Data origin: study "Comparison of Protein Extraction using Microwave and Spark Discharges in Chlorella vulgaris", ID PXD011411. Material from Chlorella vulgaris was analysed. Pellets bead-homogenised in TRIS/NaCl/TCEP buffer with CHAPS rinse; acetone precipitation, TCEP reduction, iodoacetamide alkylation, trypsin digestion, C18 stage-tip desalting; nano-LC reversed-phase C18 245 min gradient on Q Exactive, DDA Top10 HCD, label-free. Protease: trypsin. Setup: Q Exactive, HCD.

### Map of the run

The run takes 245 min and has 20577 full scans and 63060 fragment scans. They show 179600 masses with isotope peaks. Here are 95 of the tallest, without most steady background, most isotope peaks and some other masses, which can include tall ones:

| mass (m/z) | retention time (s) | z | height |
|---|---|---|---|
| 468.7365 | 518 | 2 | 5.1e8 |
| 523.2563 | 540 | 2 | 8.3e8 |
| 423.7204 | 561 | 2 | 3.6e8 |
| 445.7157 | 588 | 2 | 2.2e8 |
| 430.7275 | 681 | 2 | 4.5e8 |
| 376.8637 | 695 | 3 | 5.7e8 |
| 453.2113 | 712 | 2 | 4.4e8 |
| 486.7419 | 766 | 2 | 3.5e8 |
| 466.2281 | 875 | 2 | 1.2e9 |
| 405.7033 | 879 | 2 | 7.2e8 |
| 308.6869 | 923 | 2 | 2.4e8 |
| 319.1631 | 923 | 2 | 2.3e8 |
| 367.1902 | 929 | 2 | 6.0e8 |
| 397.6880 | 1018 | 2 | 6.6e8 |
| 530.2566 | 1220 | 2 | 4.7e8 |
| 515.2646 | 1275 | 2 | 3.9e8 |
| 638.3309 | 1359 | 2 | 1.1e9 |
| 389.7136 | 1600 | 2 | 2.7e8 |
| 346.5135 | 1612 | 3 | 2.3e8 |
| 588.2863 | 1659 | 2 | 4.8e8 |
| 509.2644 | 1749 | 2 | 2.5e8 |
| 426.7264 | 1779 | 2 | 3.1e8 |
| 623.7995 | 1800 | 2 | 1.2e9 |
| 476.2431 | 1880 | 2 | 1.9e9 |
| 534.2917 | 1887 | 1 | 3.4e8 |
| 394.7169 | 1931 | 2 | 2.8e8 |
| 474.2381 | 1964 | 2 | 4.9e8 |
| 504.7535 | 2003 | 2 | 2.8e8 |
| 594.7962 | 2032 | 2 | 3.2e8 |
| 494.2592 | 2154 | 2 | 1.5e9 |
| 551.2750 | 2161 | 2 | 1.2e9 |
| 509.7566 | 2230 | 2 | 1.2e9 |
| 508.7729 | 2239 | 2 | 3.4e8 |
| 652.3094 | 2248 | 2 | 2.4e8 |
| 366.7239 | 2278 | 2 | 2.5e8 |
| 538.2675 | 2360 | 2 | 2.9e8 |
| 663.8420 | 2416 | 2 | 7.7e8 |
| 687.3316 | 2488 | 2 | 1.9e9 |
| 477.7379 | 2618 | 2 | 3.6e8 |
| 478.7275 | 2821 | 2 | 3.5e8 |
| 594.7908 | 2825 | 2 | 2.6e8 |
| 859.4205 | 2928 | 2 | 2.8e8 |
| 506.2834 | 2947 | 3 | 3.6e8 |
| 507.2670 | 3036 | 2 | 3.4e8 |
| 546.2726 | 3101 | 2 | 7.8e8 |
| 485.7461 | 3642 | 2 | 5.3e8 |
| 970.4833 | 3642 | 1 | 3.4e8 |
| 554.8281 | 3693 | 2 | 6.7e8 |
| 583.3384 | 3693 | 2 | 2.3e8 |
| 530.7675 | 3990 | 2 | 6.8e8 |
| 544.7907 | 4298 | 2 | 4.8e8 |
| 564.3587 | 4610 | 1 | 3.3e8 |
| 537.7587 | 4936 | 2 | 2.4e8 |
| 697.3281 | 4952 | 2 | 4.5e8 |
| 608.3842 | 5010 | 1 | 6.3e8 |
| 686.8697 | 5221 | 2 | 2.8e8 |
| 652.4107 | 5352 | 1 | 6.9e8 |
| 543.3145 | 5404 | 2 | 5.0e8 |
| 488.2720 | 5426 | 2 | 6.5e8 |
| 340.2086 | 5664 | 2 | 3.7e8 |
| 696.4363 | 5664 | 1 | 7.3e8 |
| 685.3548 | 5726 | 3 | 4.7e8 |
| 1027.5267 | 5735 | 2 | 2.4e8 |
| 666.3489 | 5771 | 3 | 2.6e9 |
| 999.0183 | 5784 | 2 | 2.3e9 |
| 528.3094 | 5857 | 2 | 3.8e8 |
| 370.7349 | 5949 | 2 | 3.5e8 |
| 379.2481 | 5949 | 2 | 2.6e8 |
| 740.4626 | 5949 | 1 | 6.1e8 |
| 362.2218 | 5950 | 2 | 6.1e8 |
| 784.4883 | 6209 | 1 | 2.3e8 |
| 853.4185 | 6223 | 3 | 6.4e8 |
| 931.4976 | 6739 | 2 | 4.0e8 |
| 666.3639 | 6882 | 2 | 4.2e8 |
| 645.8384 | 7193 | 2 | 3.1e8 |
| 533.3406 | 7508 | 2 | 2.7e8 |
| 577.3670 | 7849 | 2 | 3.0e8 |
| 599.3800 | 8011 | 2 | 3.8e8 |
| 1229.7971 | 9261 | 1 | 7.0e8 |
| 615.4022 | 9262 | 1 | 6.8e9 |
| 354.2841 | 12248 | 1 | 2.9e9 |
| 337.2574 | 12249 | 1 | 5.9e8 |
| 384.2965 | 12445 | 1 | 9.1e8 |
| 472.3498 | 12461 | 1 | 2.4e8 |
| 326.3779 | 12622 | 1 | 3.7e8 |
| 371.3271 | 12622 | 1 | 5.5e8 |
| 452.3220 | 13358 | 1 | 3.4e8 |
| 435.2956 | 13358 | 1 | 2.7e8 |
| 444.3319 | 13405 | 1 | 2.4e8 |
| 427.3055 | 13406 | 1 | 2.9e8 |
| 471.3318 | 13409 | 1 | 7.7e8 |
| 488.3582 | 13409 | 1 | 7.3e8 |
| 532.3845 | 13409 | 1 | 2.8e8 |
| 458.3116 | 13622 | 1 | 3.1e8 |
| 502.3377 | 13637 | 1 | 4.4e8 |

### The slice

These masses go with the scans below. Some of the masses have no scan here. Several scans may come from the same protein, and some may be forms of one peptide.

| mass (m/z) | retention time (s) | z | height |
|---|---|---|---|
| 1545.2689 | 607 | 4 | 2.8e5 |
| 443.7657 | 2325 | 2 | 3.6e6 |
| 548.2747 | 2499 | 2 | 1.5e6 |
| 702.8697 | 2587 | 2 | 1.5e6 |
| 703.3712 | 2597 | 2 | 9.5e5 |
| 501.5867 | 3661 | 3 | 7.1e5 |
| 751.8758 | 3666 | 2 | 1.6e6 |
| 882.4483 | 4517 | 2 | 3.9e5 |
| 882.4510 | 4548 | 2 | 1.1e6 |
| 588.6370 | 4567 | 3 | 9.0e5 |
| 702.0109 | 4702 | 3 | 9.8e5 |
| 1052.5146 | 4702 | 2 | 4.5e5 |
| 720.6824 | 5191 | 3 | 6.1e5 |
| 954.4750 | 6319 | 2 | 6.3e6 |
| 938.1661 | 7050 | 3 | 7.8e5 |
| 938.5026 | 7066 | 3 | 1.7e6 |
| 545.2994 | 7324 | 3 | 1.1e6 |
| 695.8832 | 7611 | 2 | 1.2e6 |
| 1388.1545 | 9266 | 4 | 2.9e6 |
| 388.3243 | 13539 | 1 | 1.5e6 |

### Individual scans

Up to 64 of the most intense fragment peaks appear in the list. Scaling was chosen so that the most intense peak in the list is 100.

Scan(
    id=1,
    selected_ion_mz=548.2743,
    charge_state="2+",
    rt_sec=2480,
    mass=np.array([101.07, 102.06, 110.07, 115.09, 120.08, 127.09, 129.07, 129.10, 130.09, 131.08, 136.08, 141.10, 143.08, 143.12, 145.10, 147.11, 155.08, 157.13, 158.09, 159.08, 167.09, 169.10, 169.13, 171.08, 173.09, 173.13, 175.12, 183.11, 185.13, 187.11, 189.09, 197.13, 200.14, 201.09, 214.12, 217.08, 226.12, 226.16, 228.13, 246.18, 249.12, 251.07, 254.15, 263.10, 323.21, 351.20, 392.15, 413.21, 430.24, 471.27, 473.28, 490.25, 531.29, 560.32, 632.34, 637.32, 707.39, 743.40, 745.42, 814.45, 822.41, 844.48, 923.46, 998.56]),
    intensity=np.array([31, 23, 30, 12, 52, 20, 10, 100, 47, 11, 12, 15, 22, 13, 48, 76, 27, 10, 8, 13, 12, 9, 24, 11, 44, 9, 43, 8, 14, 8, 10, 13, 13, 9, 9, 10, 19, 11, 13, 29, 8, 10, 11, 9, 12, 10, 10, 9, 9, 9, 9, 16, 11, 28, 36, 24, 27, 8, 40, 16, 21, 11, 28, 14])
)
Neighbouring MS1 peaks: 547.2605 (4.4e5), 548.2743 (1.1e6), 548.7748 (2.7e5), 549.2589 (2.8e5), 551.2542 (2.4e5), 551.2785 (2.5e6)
Possible peptides:
1) TATDFSAQVR	99%
Protein: Uncharacterized protein (D9Q98_006166, A0A9D4Z0M0)
Annotated peaks:
| m/z | ion |
|---|---|
| 120.08 | imm(F) |
| 145.10 | a2 |
| 173.09 | b2 |
| 175.12 | y1 |
| 101.07 | imm(Q) |
| 923.46 | y8 |
| 560.32 | y5 |
| 155.08 | b2-H2O |
| 707.39 | y6 |
| 822.41 | y7 |
| 473.28 | y4 |
| 158.09 | y1-NH3 |

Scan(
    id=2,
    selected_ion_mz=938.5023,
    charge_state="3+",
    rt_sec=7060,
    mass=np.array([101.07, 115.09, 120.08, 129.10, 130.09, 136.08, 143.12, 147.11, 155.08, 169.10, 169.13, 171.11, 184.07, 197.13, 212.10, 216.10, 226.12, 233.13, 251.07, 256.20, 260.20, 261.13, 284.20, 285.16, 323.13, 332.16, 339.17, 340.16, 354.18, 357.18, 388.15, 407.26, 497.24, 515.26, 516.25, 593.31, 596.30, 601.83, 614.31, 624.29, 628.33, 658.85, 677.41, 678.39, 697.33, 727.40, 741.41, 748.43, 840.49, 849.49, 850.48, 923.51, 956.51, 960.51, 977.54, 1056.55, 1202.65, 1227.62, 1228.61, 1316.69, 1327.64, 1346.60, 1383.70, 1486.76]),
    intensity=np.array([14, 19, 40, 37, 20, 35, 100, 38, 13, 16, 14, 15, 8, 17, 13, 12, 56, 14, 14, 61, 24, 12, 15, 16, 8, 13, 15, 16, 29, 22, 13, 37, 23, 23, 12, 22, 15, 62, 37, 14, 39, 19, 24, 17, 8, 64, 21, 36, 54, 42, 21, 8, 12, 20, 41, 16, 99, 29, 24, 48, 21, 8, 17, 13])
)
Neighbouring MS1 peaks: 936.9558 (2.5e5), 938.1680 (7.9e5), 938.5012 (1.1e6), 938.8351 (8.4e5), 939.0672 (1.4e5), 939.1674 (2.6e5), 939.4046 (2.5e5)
Possible peptides:
1) VPSATSAIITNDGVGINPQQTAGNVFLK selected as M+1	98%
Protein: Ubiquitin-fold modifier 1 (D9Q98_000309, A0A9D4TXY9)
Annotated peaks:
| m/z | ion |
|---|---|
| 143.12 | internal GI-CO |
| 1202.65 | y11 |
| 727.40 | b8 |
| 601.83 | y11^2 |
| 226.12 | internal PQ |
| 840.49 | b9 |
| 1316.69 | y12 |
| 849.49 | y8 |
| 977.54 | y9 |
| 120.08 | imm(F) |
| 147.11 | y1 |
| 614.31 | b7 |
| 129.10 | y1-H2O |
| 407.26 | y3 |
| 748.43 | y7 |
| 1227.62 | b13 |
| 354.18 | internal PQQ |
| 677.41 | y6 |
| 260.20 | y2 |
| 593.31 | y11-NH3^2 |
| 357.18 | internal PSAT |
| 130.09 | y1-NH3 |
| 960.51 | y9-NH3 |
| 658.85 | y12^2 |
| 1383.70 | b15 |
| 197.13 | b2 |
| 340.16 | internal NPQ |
| 285.16 | internal GIN |
| 596.30 | b7-H2O |
| 171.11 | internal GI |
| 101.07 | imm(Q) |
| 169.13 | a2 |
| 212.10 | internal NP |
| 388.15 | internal TNDG |
| 216.10 | internal TN |
| 923.51 | b10-H2O |

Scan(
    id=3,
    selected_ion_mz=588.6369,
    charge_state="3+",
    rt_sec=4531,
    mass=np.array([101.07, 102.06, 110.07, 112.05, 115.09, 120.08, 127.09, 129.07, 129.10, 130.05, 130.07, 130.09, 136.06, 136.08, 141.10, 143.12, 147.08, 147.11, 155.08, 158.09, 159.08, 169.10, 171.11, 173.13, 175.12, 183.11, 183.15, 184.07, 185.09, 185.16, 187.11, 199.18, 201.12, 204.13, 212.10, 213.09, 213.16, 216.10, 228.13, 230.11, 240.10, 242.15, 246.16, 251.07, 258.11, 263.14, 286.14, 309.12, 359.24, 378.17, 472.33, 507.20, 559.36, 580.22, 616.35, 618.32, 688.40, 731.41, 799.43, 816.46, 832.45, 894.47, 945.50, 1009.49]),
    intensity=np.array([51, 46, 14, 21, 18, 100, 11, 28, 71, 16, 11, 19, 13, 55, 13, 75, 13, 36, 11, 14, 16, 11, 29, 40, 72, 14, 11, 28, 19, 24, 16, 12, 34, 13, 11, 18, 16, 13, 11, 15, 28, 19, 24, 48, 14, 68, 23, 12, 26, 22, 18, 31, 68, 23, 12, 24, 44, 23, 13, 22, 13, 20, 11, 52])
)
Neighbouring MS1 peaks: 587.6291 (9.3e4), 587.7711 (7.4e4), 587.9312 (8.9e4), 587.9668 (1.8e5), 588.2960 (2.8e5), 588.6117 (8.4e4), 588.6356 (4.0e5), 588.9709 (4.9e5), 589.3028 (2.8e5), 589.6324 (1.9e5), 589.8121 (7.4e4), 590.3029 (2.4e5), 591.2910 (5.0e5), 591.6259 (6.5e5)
Possible peptides:
1) VTTQNFEQQESLLAR	99%
Protein: Uncharacterized protein (D9Q98_006166, A0A9D4Z0M0)
Annotated peaks:
| m/z | ion |
|---|---|
| 120.08 | imm(F) |
| 175.12 | y1 |
| 559.36 | y5 |
| 101.07 | imm(Q) |
| 102.06 | imm(E) |
| 688.40 | y6 |
| 173.13 | a2 |
| 201.12 | b2 |
| 359.24 | y3 |
| 246.16 | y2 |
| 816.46 | y7 |
| 472.33 | y4 |
| 158.09 | y1-NH3 |
| 183.11 | b2-H2O |
| 799.43 | y7-NH3 |

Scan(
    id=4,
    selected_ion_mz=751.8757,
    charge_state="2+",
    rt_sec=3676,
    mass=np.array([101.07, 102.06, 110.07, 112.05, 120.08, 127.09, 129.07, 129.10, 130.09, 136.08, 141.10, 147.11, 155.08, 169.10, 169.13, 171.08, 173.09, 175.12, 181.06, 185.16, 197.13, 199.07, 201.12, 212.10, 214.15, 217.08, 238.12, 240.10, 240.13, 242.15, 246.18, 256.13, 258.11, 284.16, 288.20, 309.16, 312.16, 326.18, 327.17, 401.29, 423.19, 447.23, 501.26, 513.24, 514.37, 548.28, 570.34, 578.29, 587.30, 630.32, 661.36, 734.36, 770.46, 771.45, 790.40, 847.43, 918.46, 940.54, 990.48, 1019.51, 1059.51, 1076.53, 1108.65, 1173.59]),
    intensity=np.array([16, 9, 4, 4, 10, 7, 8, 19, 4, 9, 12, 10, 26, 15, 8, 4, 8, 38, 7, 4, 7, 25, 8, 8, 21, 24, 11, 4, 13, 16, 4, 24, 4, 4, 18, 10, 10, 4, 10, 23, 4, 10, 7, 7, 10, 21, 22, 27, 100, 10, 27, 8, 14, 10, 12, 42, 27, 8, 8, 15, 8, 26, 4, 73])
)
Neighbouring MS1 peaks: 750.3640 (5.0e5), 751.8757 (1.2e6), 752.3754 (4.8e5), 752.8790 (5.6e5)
Possible peptides:
1) ESIPGTAGELTSNAR	99%
Protein: Uncharacterized protein (D9Q98_006166, A0A9D4Z0M0)
Annotated peaks:
| m/z | ion |
|---|---|
| 587.30 | y12^2 |
| 1173.59 | y12 |
| 847.43 | y8 |
| 175.12 | y1 |
| 578.29 | y12-H2O^2 |
| 661.36 | y6 |
| 918.46 | y9 |
| 1076.53 | y11 |
| 155.08 | internal PG |
| 199.07 | b2-H2O |
| 256.13 | internal PGT |
| 217.08 | b2 |
| 548.28 | y5 |
| 101.07 | internal AG-CO |
| 1019.51 | y10 |
| 790.40 | y7 |
| 238.12 | internal PGT-H2O |
| 312.16 | b3-H2O |
| 327.17 | internal PGTA |
| 447.23 | y4 |
| 102.06 | a1 |
| 1059.51 | y11-NH3 |
| 129.07 | internal AG |
| 201.12 | internal SI |
| 173.09 | internal TA |
| 501.26 | y10-H2O^2 |
| 127.09 | internal PG-CO |
| 240.10 | internal AGE-H2O |
| 258.11 | internal AGE |

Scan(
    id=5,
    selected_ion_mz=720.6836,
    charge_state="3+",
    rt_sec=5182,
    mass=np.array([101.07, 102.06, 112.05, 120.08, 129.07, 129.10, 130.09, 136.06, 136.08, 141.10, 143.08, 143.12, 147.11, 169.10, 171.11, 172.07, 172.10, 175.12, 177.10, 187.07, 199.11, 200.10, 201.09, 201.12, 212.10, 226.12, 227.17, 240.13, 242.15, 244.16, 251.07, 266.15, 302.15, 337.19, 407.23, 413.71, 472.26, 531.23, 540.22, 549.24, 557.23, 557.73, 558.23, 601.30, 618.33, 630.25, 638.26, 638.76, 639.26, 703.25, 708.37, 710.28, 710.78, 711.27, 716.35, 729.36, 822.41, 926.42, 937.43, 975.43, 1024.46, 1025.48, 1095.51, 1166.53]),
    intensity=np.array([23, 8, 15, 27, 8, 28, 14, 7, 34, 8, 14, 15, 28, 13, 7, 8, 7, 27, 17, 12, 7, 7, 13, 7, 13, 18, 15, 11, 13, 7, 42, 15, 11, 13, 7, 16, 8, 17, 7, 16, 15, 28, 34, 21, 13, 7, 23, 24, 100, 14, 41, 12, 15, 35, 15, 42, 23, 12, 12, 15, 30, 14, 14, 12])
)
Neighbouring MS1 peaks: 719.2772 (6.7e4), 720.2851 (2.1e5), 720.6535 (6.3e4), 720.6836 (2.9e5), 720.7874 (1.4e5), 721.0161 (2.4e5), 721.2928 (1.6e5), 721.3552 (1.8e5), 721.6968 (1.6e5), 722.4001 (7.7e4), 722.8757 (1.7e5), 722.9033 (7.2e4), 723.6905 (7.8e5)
Possible peptides:
1) (+57.02)-FPVAEQPPAAASDNPYSSVR	70%
Protein: Uncharacterized protein (D9Q98_006166, A0A9D4Z0M0), if the peptide is right
Annotated peaks:
| m/z | ion |
|---|---|
| 729.36 | b6 |
| 708.37 | y6 |
| 136.08 | imm(Y) |
| 1024.46 | y9 |
| 120.08 | imm(F) |
| 175.12 | y1 |
| 101.07 | imm(Q) |
| 822.41 | y7 |
| 601.30 | b5 |
| 177.10 | a1 |
| 716.35 | y14^2 |
| 266.15 | internal PPA |
| 1095.51 | y10 |
| 337.19 | internal PPAA |
| 937.43 | y8 |
| 1166.53 | y11 |
| 302.15 | b2 |
| 240.13 | internal PAA |
| 102.06 | imm(E) |
| 472.26 | b4 |

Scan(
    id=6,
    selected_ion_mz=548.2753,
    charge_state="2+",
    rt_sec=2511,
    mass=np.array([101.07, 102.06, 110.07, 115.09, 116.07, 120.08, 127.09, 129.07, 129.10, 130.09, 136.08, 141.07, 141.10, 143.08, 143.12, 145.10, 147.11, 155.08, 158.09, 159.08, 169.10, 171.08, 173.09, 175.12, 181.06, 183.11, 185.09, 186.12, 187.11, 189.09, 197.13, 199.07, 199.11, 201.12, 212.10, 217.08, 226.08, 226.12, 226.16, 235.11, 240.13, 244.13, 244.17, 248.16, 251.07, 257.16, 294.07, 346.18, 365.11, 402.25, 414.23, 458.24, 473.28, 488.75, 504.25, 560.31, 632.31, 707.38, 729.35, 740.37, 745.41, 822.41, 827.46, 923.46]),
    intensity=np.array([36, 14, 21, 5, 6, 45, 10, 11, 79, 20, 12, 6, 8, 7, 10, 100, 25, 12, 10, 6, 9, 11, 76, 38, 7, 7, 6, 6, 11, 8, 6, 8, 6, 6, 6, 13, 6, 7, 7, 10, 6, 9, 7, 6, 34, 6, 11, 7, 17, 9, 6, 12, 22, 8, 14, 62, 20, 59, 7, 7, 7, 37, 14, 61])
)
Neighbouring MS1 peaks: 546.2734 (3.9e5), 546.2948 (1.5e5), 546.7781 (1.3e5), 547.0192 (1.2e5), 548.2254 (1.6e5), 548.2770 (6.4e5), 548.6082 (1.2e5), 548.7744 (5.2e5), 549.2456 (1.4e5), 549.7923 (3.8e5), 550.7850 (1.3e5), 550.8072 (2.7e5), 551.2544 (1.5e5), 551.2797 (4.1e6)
The same precursor as scan 1. The peaks in common include that scan's b2, y1, y4, y5, y6, y7 and y8.
Possible peptides:
1) TATDFSAQVR	99%
Protein: Uncharacterized protein (D9Q98_006166, A0A9D4Z0M0)
Annotated peaks:
| m/z | ion |
|---|---|
| 145.10 | a2 |
| 173.09 | b2 |
| 560.31 | y5 |
| 923.46 | y8 |
| 707.38 | y6 |
| 120.08 | imm(F) |
| 175.12 | y1 |
| 822.41 | y7 |
| 101.07 | imm(Q) |
| 473.28 | y4 |
| 217.08 | internal TD |
| 155.08 | b2-H2O |
| 158.09 | y1-NH3 |
| 235.11 | internal FS |
| 402.25 | y3 |
| 488.75 | y9-H2O^2 |
| 199.07 | internal TD-H2O |
| 189.09 | internal TD-CO |
| 141.07 | internal SA-H2O |
| 159.08 | internal SA |
| 257.16 | y2-NH3 |

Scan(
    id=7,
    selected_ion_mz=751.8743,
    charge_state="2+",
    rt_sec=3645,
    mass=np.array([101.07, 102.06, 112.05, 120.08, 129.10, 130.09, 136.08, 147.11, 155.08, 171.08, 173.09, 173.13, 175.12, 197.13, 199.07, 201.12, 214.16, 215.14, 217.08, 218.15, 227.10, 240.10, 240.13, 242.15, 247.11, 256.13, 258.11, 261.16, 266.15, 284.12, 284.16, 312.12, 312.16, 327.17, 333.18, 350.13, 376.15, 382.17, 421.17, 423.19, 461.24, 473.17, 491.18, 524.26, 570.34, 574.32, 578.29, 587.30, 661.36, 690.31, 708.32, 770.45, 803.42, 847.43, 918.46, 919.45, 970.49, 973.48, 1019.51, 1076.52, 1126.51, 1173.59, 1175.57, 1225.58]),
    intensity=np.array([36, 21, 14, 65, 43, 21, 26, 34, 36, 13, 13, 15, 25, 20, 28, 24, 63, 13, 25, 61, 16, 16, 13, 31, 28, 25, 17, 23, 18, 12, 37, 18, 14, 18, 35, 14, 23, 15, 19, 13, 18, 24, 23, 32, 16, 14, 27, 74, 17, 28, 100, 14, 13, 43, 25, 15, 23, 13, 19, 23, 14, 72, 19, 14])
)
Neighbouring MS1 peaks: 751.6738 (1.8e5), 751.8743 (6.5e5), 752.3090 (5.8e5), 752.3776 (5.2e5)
Same precursor as scan 4. Shared peaks include scan 4's y1, y6, y8, y9, y10, y11, y12 and y12^2.
Possible peptides:
1) ESIPGTAGELTSNAR	99%
Protein: Uncharacterized protein (D9Q98_006166, A0A9D4Z0M0)
Annotated peaks:
| m/z | ion |
|---|---|
| 587.30 | y12^2 |
| 1173.59 | y12 |
| 847.43 | y8 |
| 199.07 | b2-H2O |
| 578.29 | y12-H2O^2 |
| 175.12 | y1 |
| 918.46 | y9 |
| 217.08 | b2 |
| 256.13 | internal PGT |
| 1076.52 | y11 |
| 102.06 | a1 |
| 1019.51 | y10 |
| 327.17 | internal PGTA |
| 661.36 | y6 |
| 258.11 | internal AGE |
| 240.10 | internal AGE-H2O |
| 312.16 | b3-H2O |

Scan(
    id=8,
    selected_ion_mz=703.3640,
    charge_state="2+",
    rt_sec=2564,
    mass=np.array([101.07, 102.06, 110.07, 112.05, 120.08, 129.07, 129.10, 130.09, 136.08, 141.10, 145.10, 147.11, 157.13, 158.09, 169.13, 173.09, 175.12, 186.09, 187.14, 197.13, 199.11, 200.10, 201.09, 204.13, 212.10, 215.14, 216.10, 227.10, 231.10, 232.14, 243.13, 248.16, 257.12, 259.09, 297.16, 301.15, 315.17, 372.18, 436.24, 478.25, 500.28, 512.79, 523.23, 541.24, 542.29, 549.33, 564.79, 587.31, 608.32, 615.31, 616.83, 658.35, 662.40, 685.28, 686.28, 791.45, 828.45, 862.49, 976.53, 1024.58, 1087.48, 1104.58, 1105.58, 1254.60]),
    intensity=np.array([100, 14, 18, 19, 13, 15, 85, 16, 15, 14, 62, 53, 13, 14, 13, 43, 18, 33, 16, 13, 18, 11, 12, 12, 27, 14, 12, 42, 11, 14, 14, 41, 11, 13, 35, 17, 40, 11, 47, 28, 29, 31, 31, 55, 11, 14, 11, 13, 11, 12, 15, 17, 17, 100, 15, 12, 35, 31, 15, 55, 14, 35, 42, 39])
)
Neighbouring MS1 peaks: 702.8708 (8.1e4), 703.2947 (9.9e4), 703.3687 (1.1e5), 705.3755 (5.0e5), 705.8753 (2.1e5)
Possible peptides:
1) TAQGAN(+0.98)AELLSTTK	55%
2) TAQGANAELLSTTK selected as M+1	30%
Protein: Uncharacterized protein (D9Q98_006166, A0A9D4Z0M0)
Annotated peaks (first sequence):
| m/z | ion |
|---|---|
| 101.07 | imm(Q) |
| 129.10 | y1-H2O |
| 145.10 | a2 |
| 147.11 | y1 |
| 436.24 | y4 |
| 173.09 | b2 |
| 1105.58 | y11 |
| 248.16 | y2 |
| 862.49 | y8 |
| 301.15 | b3 |
| 662.40 | y6 |
| 130.09 | y1-NH3 |
| 549.33 | y5 |
| 102.06 | imm(E) |
| 791.45 | y7 |
| 608.32 | y12-H2O^2 |
| 257.12 | internal AQG |

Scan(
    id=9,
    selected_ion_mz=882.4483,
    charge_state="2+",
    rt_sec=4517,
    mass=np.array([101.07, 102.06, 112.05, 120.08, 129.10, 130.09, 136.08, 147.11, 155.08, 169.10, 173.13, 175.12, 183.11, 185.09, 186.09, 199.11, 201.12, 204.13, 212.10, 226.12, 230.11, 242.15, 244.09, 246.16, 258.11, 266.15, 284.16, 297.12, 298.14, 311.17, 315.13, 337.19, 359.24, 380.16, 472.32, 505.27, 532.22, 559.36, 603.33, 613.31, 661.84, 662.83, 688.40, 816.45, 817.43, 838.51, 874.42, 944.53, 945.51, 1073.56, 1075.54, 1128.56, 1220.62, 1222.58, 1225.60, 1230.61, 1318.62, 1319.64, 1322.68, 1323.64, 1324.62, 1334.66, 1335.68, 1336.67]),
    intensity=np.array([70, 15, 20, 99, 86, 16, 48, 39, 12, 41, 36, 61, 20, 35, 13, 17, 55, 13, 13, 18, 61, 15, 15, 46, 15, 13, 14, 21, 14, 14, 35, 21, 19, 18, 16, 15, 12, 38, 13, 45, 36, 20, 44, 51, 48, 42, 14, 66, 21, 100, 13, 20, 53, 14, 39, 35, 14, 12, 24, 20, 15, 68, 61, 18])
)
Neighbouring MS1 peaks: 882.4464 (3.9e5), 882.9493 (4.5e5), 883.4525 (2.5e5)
The same neutral mass as scan 3, in a different charge state and at about the same time. The peaks in common include scan 3's b2, y1, y2, y3, y4, y5, y6 and y7.
Possible peptides:
1) VTTQNFEQQESLLAR	99%
Protein: Uncharacterized protein (D9Q98_006166, A0A9D4Z0M0)
Annotated peaks:
| m/z | ion |
|---|---|
| 1073.56 | y9 |
| 120.08 | imm(F) |
| 101.07 | imm(Q) |
| 1334.66 | y11 |
| 944.53 | y8 |
| 175.12 | y1 |
| 201.12 | b2 |
| 1220.62 | y10 |
| 816.45 | y7 |
| 246.16 | y2 |
| 688.40 | y6 |
| 559.36 | y5 |
| 173.13 | a2 |
| 183.11 | b2-H2O |
| 359.24 | y3 |
| 472.32 | y4 |
| 102.06 | imm(E) |
| 284.16 | b3-H2O |

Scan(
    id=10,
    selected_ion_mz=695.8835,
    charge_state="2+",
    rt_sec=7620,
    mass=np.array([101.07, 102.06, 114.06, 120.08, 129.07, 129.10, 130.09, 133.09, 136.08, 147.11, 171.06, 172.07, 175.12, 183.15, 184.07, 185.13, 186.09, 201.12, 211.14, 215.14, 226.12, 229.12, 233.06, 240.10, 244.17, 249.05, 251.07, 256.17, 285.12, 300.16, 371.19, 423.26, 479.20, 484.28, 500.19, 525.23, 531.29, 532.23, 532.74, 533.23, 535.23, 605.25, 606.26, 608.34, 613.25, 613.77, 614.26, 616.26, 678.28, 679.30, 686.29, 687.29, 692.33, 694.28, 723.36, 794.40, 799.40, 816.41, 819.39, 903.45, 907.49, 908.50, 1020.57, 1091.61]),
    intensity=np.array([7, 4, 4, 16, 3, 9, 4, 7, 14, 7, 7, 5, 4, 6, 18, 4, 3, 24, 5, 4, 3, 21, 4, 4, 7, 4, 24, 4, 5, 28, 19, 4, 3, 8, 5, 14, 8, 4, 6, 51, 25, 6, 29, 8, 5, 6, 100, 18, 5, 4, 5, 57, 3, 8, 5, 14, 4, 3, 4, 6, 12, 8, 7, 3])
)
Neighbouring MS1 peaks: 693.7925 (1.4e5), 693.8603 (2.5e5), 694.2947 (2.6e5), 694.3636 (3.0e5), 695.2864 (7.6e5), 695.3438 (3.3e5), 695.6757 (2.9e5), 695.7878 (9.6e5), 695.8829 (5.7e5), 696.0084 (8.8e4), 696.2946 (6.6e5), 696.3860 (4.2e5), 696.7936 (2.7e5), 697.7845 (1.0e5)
Possible peptides:
1) DLAALIADGQYLK	99%
Protein: Uncharacterized protein (D9Q98_006166, A0A9D4Z0M0)
Annotated peaks:
| m/z | ion |
|---|---|
| 300.16 | b3 |
| 201.12 | a2 |
| 229.12 | b2 |
| 371.19 | b4 |
| 794.40 | y7 |
| 136.08 | imm(Y) |
| 907.49 | y8 |
| 129.10 | y1-H2O |
| 484.28 | b5 |
| 608.34 | y5 |
| 147.11 | y1 |
| 1020.57 | y9 |
| 101.07 | imm(Q) |
| 723.36 | y6 |
| 256.17 | internal LAA |
| 130.09 | y1-NH3 |
| 423.26 | y3 |
| 1091.61 | y10 |

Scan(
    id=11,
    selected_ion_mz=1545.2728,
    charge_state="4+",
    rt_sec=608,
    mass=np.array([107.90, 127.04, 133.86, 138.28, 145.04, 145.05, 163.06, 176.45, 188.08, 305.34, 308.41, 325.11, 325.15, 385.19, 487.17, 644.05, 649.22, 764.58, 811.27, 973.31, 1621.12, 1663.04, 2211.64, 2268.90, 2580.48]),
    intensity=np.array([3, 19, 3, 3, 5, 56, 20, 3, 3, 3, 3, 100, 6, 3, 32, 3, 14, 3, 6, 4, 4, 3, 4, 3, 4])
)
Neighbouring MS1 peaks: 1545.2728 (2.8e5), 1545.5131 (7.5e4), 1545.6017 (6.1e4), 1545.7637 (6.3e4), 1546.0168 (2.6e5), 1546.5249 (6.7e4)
Possible peptides: none found

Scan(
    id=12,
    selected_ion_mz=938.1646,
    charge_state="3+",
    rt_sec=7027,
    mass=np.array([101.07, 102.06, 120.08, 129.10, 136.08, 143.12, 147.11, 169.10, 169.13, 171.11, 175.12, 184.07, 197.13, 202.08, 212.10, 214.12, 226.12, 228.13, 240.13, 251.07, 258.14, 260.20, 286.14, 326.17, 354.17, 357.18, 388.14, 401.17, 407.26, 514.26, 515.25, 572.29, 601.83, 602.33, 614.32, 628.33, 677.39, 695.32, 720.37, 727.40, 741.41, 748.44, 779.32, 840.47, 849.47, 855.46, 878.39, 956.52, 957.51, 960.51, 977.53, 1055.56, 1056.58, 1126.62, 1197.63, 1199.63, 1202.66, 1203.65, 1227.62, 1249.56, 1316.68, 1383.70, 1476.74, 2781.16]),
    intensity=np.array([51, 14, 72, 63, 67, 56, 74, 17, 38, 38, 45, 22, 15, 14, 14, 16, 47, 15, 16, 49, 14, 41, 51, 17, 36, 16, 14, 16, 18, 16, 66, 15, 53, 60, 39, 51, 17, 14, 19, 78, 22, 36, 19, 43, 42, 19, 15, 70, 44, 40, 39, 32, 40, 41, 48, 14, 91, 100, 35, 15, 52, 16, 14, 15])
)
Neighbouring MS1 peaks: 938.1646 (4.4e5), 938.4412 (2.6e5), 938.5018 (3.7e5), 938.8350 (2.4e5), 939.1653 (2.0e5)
Possible peptides:
1) VPSATSAIITNDGVGINPQQTAGNVFLK	99%
Protein: Ubiquitin-fold modifier 1 (D9Q98_000309, A0A9D4TXY9)
Annotated peaks:
| m/z | ion |
|---|---|
| 1203.65 | y11 iso1 |
| 1202.66 | y11 |
| 727.40 | b8 |
| 147.11 | y1 |
| 120.08 | imm(F) |
| 129.10 | y1-H2O |
| 602.33 | y11^2 iso1 |
| 601.83 | y11^2 |
| 1316.68 | y12 |
| 101.07 | imm(Q) |
| 840.47 | b9 |
| 849.47 | y8 |
| 260.20 | y2 |
| 1126.62 | y22-H2O^2 |
| 960.51 | y9-NH3 |
| 614.32 | b7 |
| 977.53 | y9 |
| 169.13 | a2 |
| 354.17 | internal PQQ |
| 748.44 | y7 |
| 1227.62 | b13 |
| 1055.56 | b11 |
| 407.26 | y3 |
| 677.39 | y6 |
| 214.12 | internal GVG |
| 357.18 | internal PSAT |
| 1383.70 | b15 |
| 197.13 | b2 |
| 388.14 | internal TNDG |

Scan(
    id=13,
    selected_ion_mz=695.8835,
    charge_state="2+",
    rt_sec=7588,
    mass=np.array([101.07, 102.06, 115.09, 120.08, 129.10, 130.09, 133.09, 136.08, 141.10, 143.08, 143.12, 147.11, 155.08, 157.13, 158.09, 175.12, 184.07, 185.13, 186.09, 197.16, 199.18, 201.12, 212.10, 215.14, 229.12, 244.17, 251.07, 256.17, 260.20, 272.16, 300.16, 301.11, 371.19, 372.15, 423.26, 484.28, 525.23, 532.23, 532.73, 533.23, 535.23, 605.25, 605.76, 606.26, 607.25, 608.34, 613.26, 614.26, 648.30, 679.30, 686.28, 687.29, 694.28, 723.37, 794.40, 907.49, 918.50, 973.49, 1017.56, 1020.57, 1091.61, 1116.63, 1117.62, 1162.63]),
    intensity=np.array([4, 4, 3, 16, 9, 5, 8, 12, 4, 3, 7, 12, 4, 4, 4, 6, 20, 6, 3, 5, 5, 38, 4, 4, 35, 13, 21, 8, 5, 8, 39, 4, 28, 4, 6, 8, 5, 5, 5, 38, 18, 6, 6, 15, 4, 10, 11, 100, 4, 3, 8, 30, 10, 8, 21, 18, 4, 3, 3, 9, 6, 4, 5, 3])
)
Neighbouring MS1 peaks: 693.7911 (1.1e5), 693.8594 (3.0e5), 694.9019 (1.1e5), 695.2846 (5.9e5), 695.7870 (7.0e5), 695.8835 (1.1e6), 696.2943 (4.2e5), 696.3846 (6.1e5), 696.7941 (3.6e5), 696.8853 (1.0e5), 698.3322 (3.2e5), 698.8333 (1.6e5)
The same precursor as scan 10. Shared peaks include scan 10's y1, y3, y5, y6, y7, y8, y9 and y10.
Possible peptides:
1) DLAALIADGQYLK	99%
Protein: Uncharacterized protein (D9Q98_006166, A0A9D4Z0M0)
Annotated peaks:
| m/z | ion |
|---|---|
| 300.16 | b3 |
| 201.12 | a2 |
| 229.12 | b2 |
| 371.19 | b4 |
| 794.40 | y7 |
| 907.49 | y8 |
| 147.11 | y1 |
| 136.08 | imm(Y) |
| 608.34 | y5 |
| 129.10 | y1-H2O |
| 1020.57 | y9 |
| 723.37 | y6 |
| 256.17 | internal LAA |
| 484.28 | b5 |
| 272.16 | a3 |
| 423.26 | y3 |
| 1091.61 | y10 |
| 130.09 | y1-NH3 |
| 260.20 | y2 |
| 101.07 | imm(Q) |
| 301.11 | internal DGQ |
| 372.15 | internal ADGQ |

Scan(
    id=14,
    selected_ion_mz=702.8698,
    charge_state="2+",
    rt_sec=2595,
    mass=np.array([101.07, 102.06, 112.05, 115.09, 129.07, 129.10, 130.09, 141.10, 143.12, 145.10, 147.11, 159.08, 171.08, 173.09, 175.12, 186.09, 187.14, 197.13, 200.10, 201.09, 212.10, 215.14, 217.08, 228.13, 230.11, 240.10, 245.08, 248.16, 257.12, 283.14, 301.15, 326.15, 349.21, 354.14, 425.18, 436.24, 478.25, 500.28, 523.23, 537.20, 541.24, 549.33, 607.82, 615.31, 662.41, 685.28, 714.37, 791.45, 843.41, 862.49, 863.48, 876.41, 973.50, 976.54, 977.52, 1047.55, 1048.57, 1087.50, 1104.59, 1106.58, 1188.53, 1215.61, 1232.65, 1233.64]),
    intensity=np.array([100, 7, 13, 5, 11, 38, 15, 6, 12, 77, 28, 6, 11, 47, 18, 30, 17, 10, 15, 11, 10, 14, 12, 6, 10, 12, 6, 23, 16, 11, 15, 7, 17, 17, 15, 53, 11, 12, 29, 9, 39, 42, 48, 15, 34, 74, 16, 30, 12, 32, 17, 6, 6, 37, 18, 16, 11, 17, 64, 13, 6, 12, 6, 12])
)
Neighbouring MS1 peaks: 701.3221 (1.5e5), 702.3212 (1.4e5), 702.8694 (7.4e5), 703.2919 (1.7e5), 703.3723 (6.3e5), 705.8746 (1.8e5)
Possible peptides:
1) TAQGANAELLSTTK	99%
Protein: Uncharacterized protein (D9Q98_006166, A0A9D4Z0M0)
Annotated peaks:
| m/z | ion |
|---|---|
| 101.07 | imm(Q) |
| 145.10 | a2 |
| 1104.59 | y11 |
| 436.24 | y4 |
| 607.82 | y12-H2O^2 |
| 173.09 | b2 |
| 549.33 | y5 |
| 129.10 | y1-H2O |
| 976.54 | y9 |
| 662.41 | y6 |
| 862.49 | y8 |
| 186.09 | internal QG |
| 791.45 | y7 |
| 147.11 | y1 |
| 248.16 | y2 |
| 349.21 | y3 |
| 1047.55 | y10 |
| 257.12 | internal AQG |
| 301.15 | b3 |
| 130.09 | y1-NH3 |
| 200.10 | internal AQ |
| 1215.61 | y12-NH3 |
| 283.14 | b3-H2O |
| 129.07 | internal GA |
| 201.09 | internal AE |
| 102.06 | imm(E) |
| 1232.65 | y12 |

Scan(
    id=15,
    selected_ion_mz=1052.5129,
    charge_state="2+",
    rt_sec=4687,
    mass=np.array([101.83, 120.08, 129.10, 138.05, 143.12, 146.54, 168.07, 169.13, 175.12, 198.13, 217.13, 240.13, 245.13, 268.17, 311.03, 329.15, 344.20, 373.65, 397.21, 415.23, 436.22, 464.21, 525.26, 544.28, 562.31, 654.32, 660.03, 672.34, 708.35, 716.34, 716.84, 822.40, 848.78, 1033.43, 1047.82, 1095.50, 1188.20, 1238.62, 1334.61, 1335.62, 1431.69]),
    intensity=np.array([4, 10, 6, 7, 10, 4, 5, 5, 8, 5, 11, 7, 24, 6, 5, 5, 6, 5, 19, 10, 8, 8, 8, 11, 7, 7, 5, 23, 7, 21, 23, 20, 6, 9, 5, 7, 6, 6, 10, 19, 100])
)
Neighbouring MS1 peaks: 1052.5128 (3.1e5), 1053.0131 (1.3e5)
Possible peptides:
1) FPVAEQPPAAASDNPYSSVR selected as M+1	99%
Protein: Uncharacterized protein (D9Q98_006166, A0A9D4Z0M0)
Annotated peaks:
| m/z | ion |
|---|---|
| 1431.69 | y14 |
| 245.13 | b2 |
| 716.84 | y14^2 iso1 |
| 672.34 | b6 |
| 716.34 | y14^2 |
| 822.40 | y7 |
| 397.21 | internal PVAE |
| 1335.62 | y13 iso1 |
| 544.28 | b5 |
| 217.13 | a2 |
| 415.23 | b4 |
| 1334.61 | y13 |
| 120.08 | imm(F) |
| 175.12 | y1 |
| 525.26 | internal PVAEQ |
| 708.35 | y6 |
| 654.32 | b6-H2O |
| 1095.50 | y10 |
| 240.13 | internal PAA |
| 344.20 | b3 |
| 268.17 | internal PVA |
| 329.15 | internal AEQ |

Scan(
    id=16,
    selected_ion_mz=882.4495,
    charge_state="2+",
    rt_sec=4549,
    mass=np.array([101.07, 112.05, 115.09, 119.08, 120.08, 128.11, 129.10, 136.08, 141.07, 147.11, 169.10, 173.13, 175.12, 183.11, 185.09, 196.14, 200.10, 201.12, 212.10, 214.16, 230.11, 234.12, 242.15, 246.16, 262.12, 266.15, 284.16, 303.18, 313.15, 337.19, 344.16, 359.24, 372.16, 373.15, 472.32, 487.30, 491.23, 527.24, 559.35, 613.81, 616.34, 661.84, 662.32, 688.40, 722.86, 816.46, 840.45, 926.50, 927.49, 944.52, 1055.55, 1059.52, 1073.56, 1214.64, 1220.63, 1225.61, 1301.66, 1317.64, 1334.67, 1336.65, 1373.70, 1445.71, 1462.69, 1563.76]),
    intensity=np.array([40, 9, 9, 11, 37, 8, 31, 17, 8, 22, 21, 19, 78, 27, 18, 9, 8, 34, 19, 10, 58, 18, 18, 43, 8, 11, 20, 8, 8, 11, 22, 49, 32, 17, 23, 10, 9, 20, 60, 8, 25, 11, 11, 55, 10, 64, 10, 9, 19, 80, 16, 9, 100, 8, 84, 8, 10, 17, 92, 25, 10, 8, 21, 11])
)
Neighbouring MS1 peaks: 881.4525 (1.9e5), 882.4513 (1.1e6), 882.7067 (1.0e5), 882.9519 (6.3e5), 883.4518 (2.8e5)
The same precursor as scan 9. Recurring here: that scan's y4, y5, y6, y7, y8, y9, y10 and y11.
Possible peptides:
1) VTTQNFEQQESLLAR	99%
Protein: Uncharacterized protein (D9Q98_006166, A0A9D4Z0M0)
Annotated peaks:
| m/z | ion |
|---|---|
| 1073.56 | y9 |
| 1334.67 | y11 |
| 1220.63 | y10 |
| 944.52 | y8 |
| 175.12 | y1 |
| 816.46 | y7 |
| 559.35 | y5 |
| 230.11 | internal TQ |
| 688.40 | y6 |
| 359.24 | y3 |
| 246.16 | y2 |
| 101.07 | imm(Q) |
| 120.08 | imm(F) |
| 201.12 | b2 |
| 183.11 | b2-H2O |
| 472.32 | y4 |
| 344.16 | internal TQN |
| 284.16 | b3-H2O |
| 527.24 | b5-NH3 |
| 927.49 | y8-NH3 |
| 173.13 | a2 |
| 212.10 | internal TQ-H2O |
| 234.12 | internal NF-CO |
| 1317.64 | y11-NH3 |
| 1055.55 | y9-H2O |
| 722.86 | y12-H2O^2 |
| 926.50 | y8-H2O |
| 491.23 | internal TQNF |
| 1445.71 | y12-NH3 |
| 262.12 | internal NF |

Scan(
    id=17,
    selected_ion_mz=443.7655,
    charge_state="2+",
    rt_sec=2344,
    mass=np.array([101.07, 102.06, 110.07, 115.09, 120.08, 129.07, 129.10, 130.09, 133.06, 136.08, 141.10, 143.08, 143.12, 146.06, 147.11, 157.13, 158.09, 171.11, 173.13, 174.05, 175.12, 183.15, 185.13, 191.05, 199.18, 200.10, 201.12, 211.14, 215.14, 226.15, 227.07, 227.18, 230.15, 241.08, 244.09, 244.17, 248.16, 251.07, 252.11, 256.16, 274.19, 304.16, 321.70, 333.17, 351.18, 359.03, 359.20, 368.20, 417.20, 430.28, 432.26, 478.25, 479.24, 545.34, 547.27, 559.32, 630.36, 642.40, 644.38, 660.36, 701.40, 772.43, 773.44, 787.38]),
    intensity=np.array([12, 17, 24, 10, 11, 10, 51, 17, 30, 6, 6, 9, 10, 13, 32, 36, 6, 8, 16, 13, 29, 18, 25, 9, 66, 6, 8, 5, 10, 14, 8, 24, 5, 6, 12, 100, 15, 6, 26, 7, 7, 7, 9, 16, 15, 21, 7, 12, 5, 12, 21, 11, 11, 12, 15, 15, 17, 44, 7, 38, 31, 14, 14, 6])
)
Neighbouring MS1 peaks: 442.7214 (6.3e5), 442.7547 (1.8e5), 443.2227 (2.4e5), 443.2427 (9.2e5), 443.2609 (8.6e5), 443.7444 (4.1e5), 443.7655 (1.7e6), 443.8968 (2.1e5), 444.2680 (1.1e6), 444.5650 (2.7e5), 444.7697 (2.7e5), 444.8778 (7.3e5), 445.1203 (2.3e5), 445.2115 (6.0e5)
Possible peptides:
1) IILTSDPK	99%
Protein: Ubiquitin-fold modifier 1 (D9Q98_000309, A0A9D4TXY9)
Annotated peaks:
| m/z | ion |
|---|---|
| 244.17 | y2 |
| 199.18 | a2 |
| 129.10 | y1-H2O |
| 660.36 | y6 |
| 147.11 | y1 |
| 227.18 | b2 |
| 130.09 | y1-NH3 |
| 547.27 | y5 |
| 773.44 | y7 |
| 226.15 | y2-H2O |
| 359.20 | y3 |
| 417.20 | internal LTSD |

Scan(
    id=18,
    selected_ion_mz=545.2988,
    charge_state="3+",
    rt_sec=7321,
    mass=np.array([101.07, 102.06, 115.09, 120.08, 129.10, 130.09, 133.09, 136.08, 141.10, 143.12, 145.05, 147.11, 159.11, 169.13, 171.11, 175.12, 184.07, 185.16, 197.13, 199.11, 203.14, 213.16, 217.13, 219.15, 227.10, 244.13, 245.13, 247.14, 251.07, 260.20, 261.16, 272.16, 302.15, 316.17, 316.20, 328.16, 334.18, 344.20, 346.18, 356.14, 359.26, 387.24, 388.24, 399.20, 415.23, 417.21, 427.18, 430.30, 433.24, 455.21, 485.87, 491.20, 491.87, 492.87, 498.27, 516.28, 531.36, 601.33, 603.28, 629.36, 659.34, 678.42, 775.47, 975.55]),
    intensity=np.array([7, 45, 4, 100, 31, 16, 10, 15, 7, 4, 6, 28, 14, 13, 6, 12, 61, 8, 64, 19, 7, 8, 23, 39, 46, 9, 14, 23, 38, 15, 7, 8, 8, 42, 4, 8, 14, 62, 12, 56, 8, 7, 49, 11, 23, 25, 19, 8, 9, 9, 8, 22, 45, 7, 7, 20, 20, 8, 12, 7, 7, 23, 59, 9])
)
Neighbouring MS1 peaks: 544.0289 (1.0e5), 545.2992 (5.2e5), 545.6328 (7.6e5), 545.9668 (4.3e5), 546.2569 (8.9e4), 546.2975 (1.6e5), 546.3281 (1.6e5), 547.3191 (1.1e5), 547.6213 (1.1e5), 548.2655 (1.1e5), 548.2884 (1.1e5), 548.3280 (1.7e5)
Possible peptides:
1) VFSVPEEAPFTAVLK	99%
Protein: Ubiquitin-fold modifier 1 (D9Q98_000309, A0A9D4TXY9)
Annotated peaks:
| m/z | ion |
|---|---|
| 120.08 | imm(F) |
| 775.47 | y7 |
| 356.14 | internal PEE |
| 388.24 | y7^2 |
| 102.06 | imm(E) |
| 316.17 | b3-H2O |
| 219.15 | a2 |
| 129.10 | y1-H2O |
| 147.11 | y1 |
| 417.21 | internal APFT |
| 678.42 | y6 |
| 415.23 | b4-H2O |
| 247.14 | b2 |
| 516.28 | internal PFTAV |
| 427.18 | internal PEEA |
| 130.09 | y1-NH3 |
| 260.20 | y2 |
| 334.18 | b3 |
| 346.18 | internal PFT |
| 975.55 | y9 |
| 455.21 | internal VPEE |
| 433.24 | b4 |
| 430.30 | y4 |
| 272.16 | internal TAV |
| 359.26 | y3 |
| 601.33 | y11^2 |
| 659.34 | b6 |
| 629.36 | internal PFTAVL |

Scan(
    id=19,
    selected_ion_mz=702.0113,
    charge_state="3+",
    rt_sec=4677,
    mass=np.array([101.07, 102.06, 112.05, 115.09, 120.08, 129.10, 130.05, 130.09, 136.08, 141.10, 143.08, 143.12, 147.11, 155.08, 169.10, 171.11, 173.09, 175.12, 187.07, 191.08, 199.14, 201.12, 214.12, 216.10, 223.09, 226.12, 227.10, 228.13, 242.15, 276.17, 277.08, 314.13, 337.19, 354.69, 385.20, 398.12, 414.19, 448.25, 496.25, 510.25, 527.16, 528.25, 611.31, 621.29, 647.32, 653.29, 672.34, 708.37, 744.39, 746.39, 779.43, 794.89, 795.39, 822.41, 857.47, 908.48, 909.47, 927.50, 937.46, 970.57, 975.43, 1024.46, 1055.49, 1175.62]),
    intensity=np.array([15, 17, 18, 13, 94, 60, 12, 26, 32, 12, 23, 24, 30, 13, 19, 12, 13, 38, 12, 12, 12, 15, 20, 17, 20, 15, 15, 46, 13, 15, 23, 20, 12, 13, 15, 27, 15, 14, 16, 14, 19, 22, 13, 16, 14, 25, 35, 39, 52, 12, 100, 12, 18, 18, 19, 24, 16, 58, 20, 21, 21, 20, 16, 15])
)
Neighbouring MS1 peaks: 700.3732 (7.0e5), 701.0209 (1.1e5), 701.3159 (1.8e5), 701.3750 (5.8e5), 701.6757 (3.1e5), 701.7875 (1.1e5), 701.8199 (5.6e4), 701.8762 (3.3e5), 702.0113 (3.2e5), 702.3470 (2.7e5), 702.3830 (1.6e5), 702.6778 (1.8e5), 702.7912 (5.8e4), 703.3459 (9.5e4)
Possible peptides:
1) FPVAEQPPAAASDNPYSSVR selected as M+1	90%
Protein: Uncharacterized protein (D9Q98_006166, A0A9D4Z0M0)
Annotated peaks:
| m/z | ion |
|---|---|
| 120.08 | imm(F) |
| 708.37 | y6 |
| 175.12 | y1 |
| 672.34 | b6 |
| 136.08 | imm(Y) |
| 214.12 | internal AAA |
| 1024.46 | y9 |
| 822.41 | y7 |
| 102.06 | imm(E) |
| 101.07 | imm(Q) |
| 448.25 | y4 |
| 611.31 | y5 |
| 354.69 | y6^2 |
| 337.19 | internal PPAA |

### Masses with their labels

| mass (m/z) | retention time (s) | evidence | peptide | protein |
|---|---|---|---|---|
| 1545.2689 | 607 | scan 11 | not assigned | - |
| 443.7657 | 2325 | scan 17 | IILTSDPK | Ubiquitin-fold modifier 1 (A0A9D4TXY9) |
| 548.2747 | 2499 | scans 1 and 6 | TATDFSAQVR | Uncharacterized protein (A0A9D4Z0M0) |
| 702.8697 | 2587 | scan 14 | TAQGANAELLSTTK | Uncharacterized protein (A0A9D4Z0M0) |
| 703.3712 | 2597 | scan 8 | TAQGAN(+0.98)AELLSTTK (uncertain) | Uncharacterized protein (A0A9D4Z0M0) |
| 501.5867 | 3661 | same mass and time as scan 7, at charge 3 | ESIPGTAGELTSNAR | Uncharacterized protein (A0A9D4Z0M0) |
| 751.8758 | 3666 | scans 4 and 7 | ESIPGTAGELTSNAR | Uncharacterized protein (A0A9D4Z0M0) |
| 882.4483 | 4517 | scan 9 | VTTQNFEQQESLLAR | Uncharacterized protein (A0A9D4Z0M0) |
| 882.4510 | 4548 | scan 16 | VTTQNFEQQESLLAR | Uncharacterized protein (A0A9D4Z0M0) |
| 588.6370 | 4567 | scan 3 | VTTQNFEQQESLLAR | Uncharacterized protein (A0A9D4Z0M0) |
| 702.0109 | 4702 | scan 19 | FPVAEQPPAAASDNPYSSVR selected as M+1 | Uncharacterized protein (A0A9D4Z0M0) |
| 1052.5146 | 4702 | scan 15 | FPVAEQPPAAASDNPYSSVR selected as M+1 | Uncharacterized protein (A0A9D4Z0M0) |
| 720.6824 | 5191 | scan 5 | (+57.02)-FPVAEQPPAAASDNPYSSVR (uncertain) | Uncharacterized protein (A0A9D4Z0M0), if the peptide is right |
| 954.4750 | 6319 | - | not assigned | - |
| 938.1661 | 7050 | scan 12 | VPSATSAIITNDGVGINPQQTAGNVFLK | Ubiquitin-fold modifier 1 (A0A9D4TXY9) |
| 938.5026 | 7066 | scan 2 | VPSATSAIITNDGVGINPQQTAGNVFLK selected as M+1 | Ubiquitin-fold modifier 1 (A0A9D4TXY9) |
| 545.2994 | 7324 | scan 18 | VFSVPEEAPFTAVLK | Ubiquitin-fold modifier 1 (A0A9D4TXY9) |
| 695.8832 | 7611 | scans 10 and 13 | DLAALIADGQYLK | Uncharacterized protein (A0A9D4Z0M0) |
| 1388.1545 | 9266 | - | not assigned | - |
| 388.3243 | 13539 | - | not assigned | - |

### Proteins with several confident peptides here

- Scans 1, 3, 4, 6, 7, 8, 9, 10, 13, 14, 15, 16 and 19: 6 peptides of Uncharacterized protein (D9Q98_006166, A0A9D4Z0M0). These scans cover residues 14-28, 35-44, 52-65, 196-223 and 369-388 of its 393 residues. Scan 5 may belong here too.
- Scans 2, 12, 17 and 18: 3 peptides of Ubiquitin-fold modifier 1 (D9Q98_000309, A0A9D4TXY9). These scans cover residues 8-15, 20-34 and 42-69 of its 103 residues.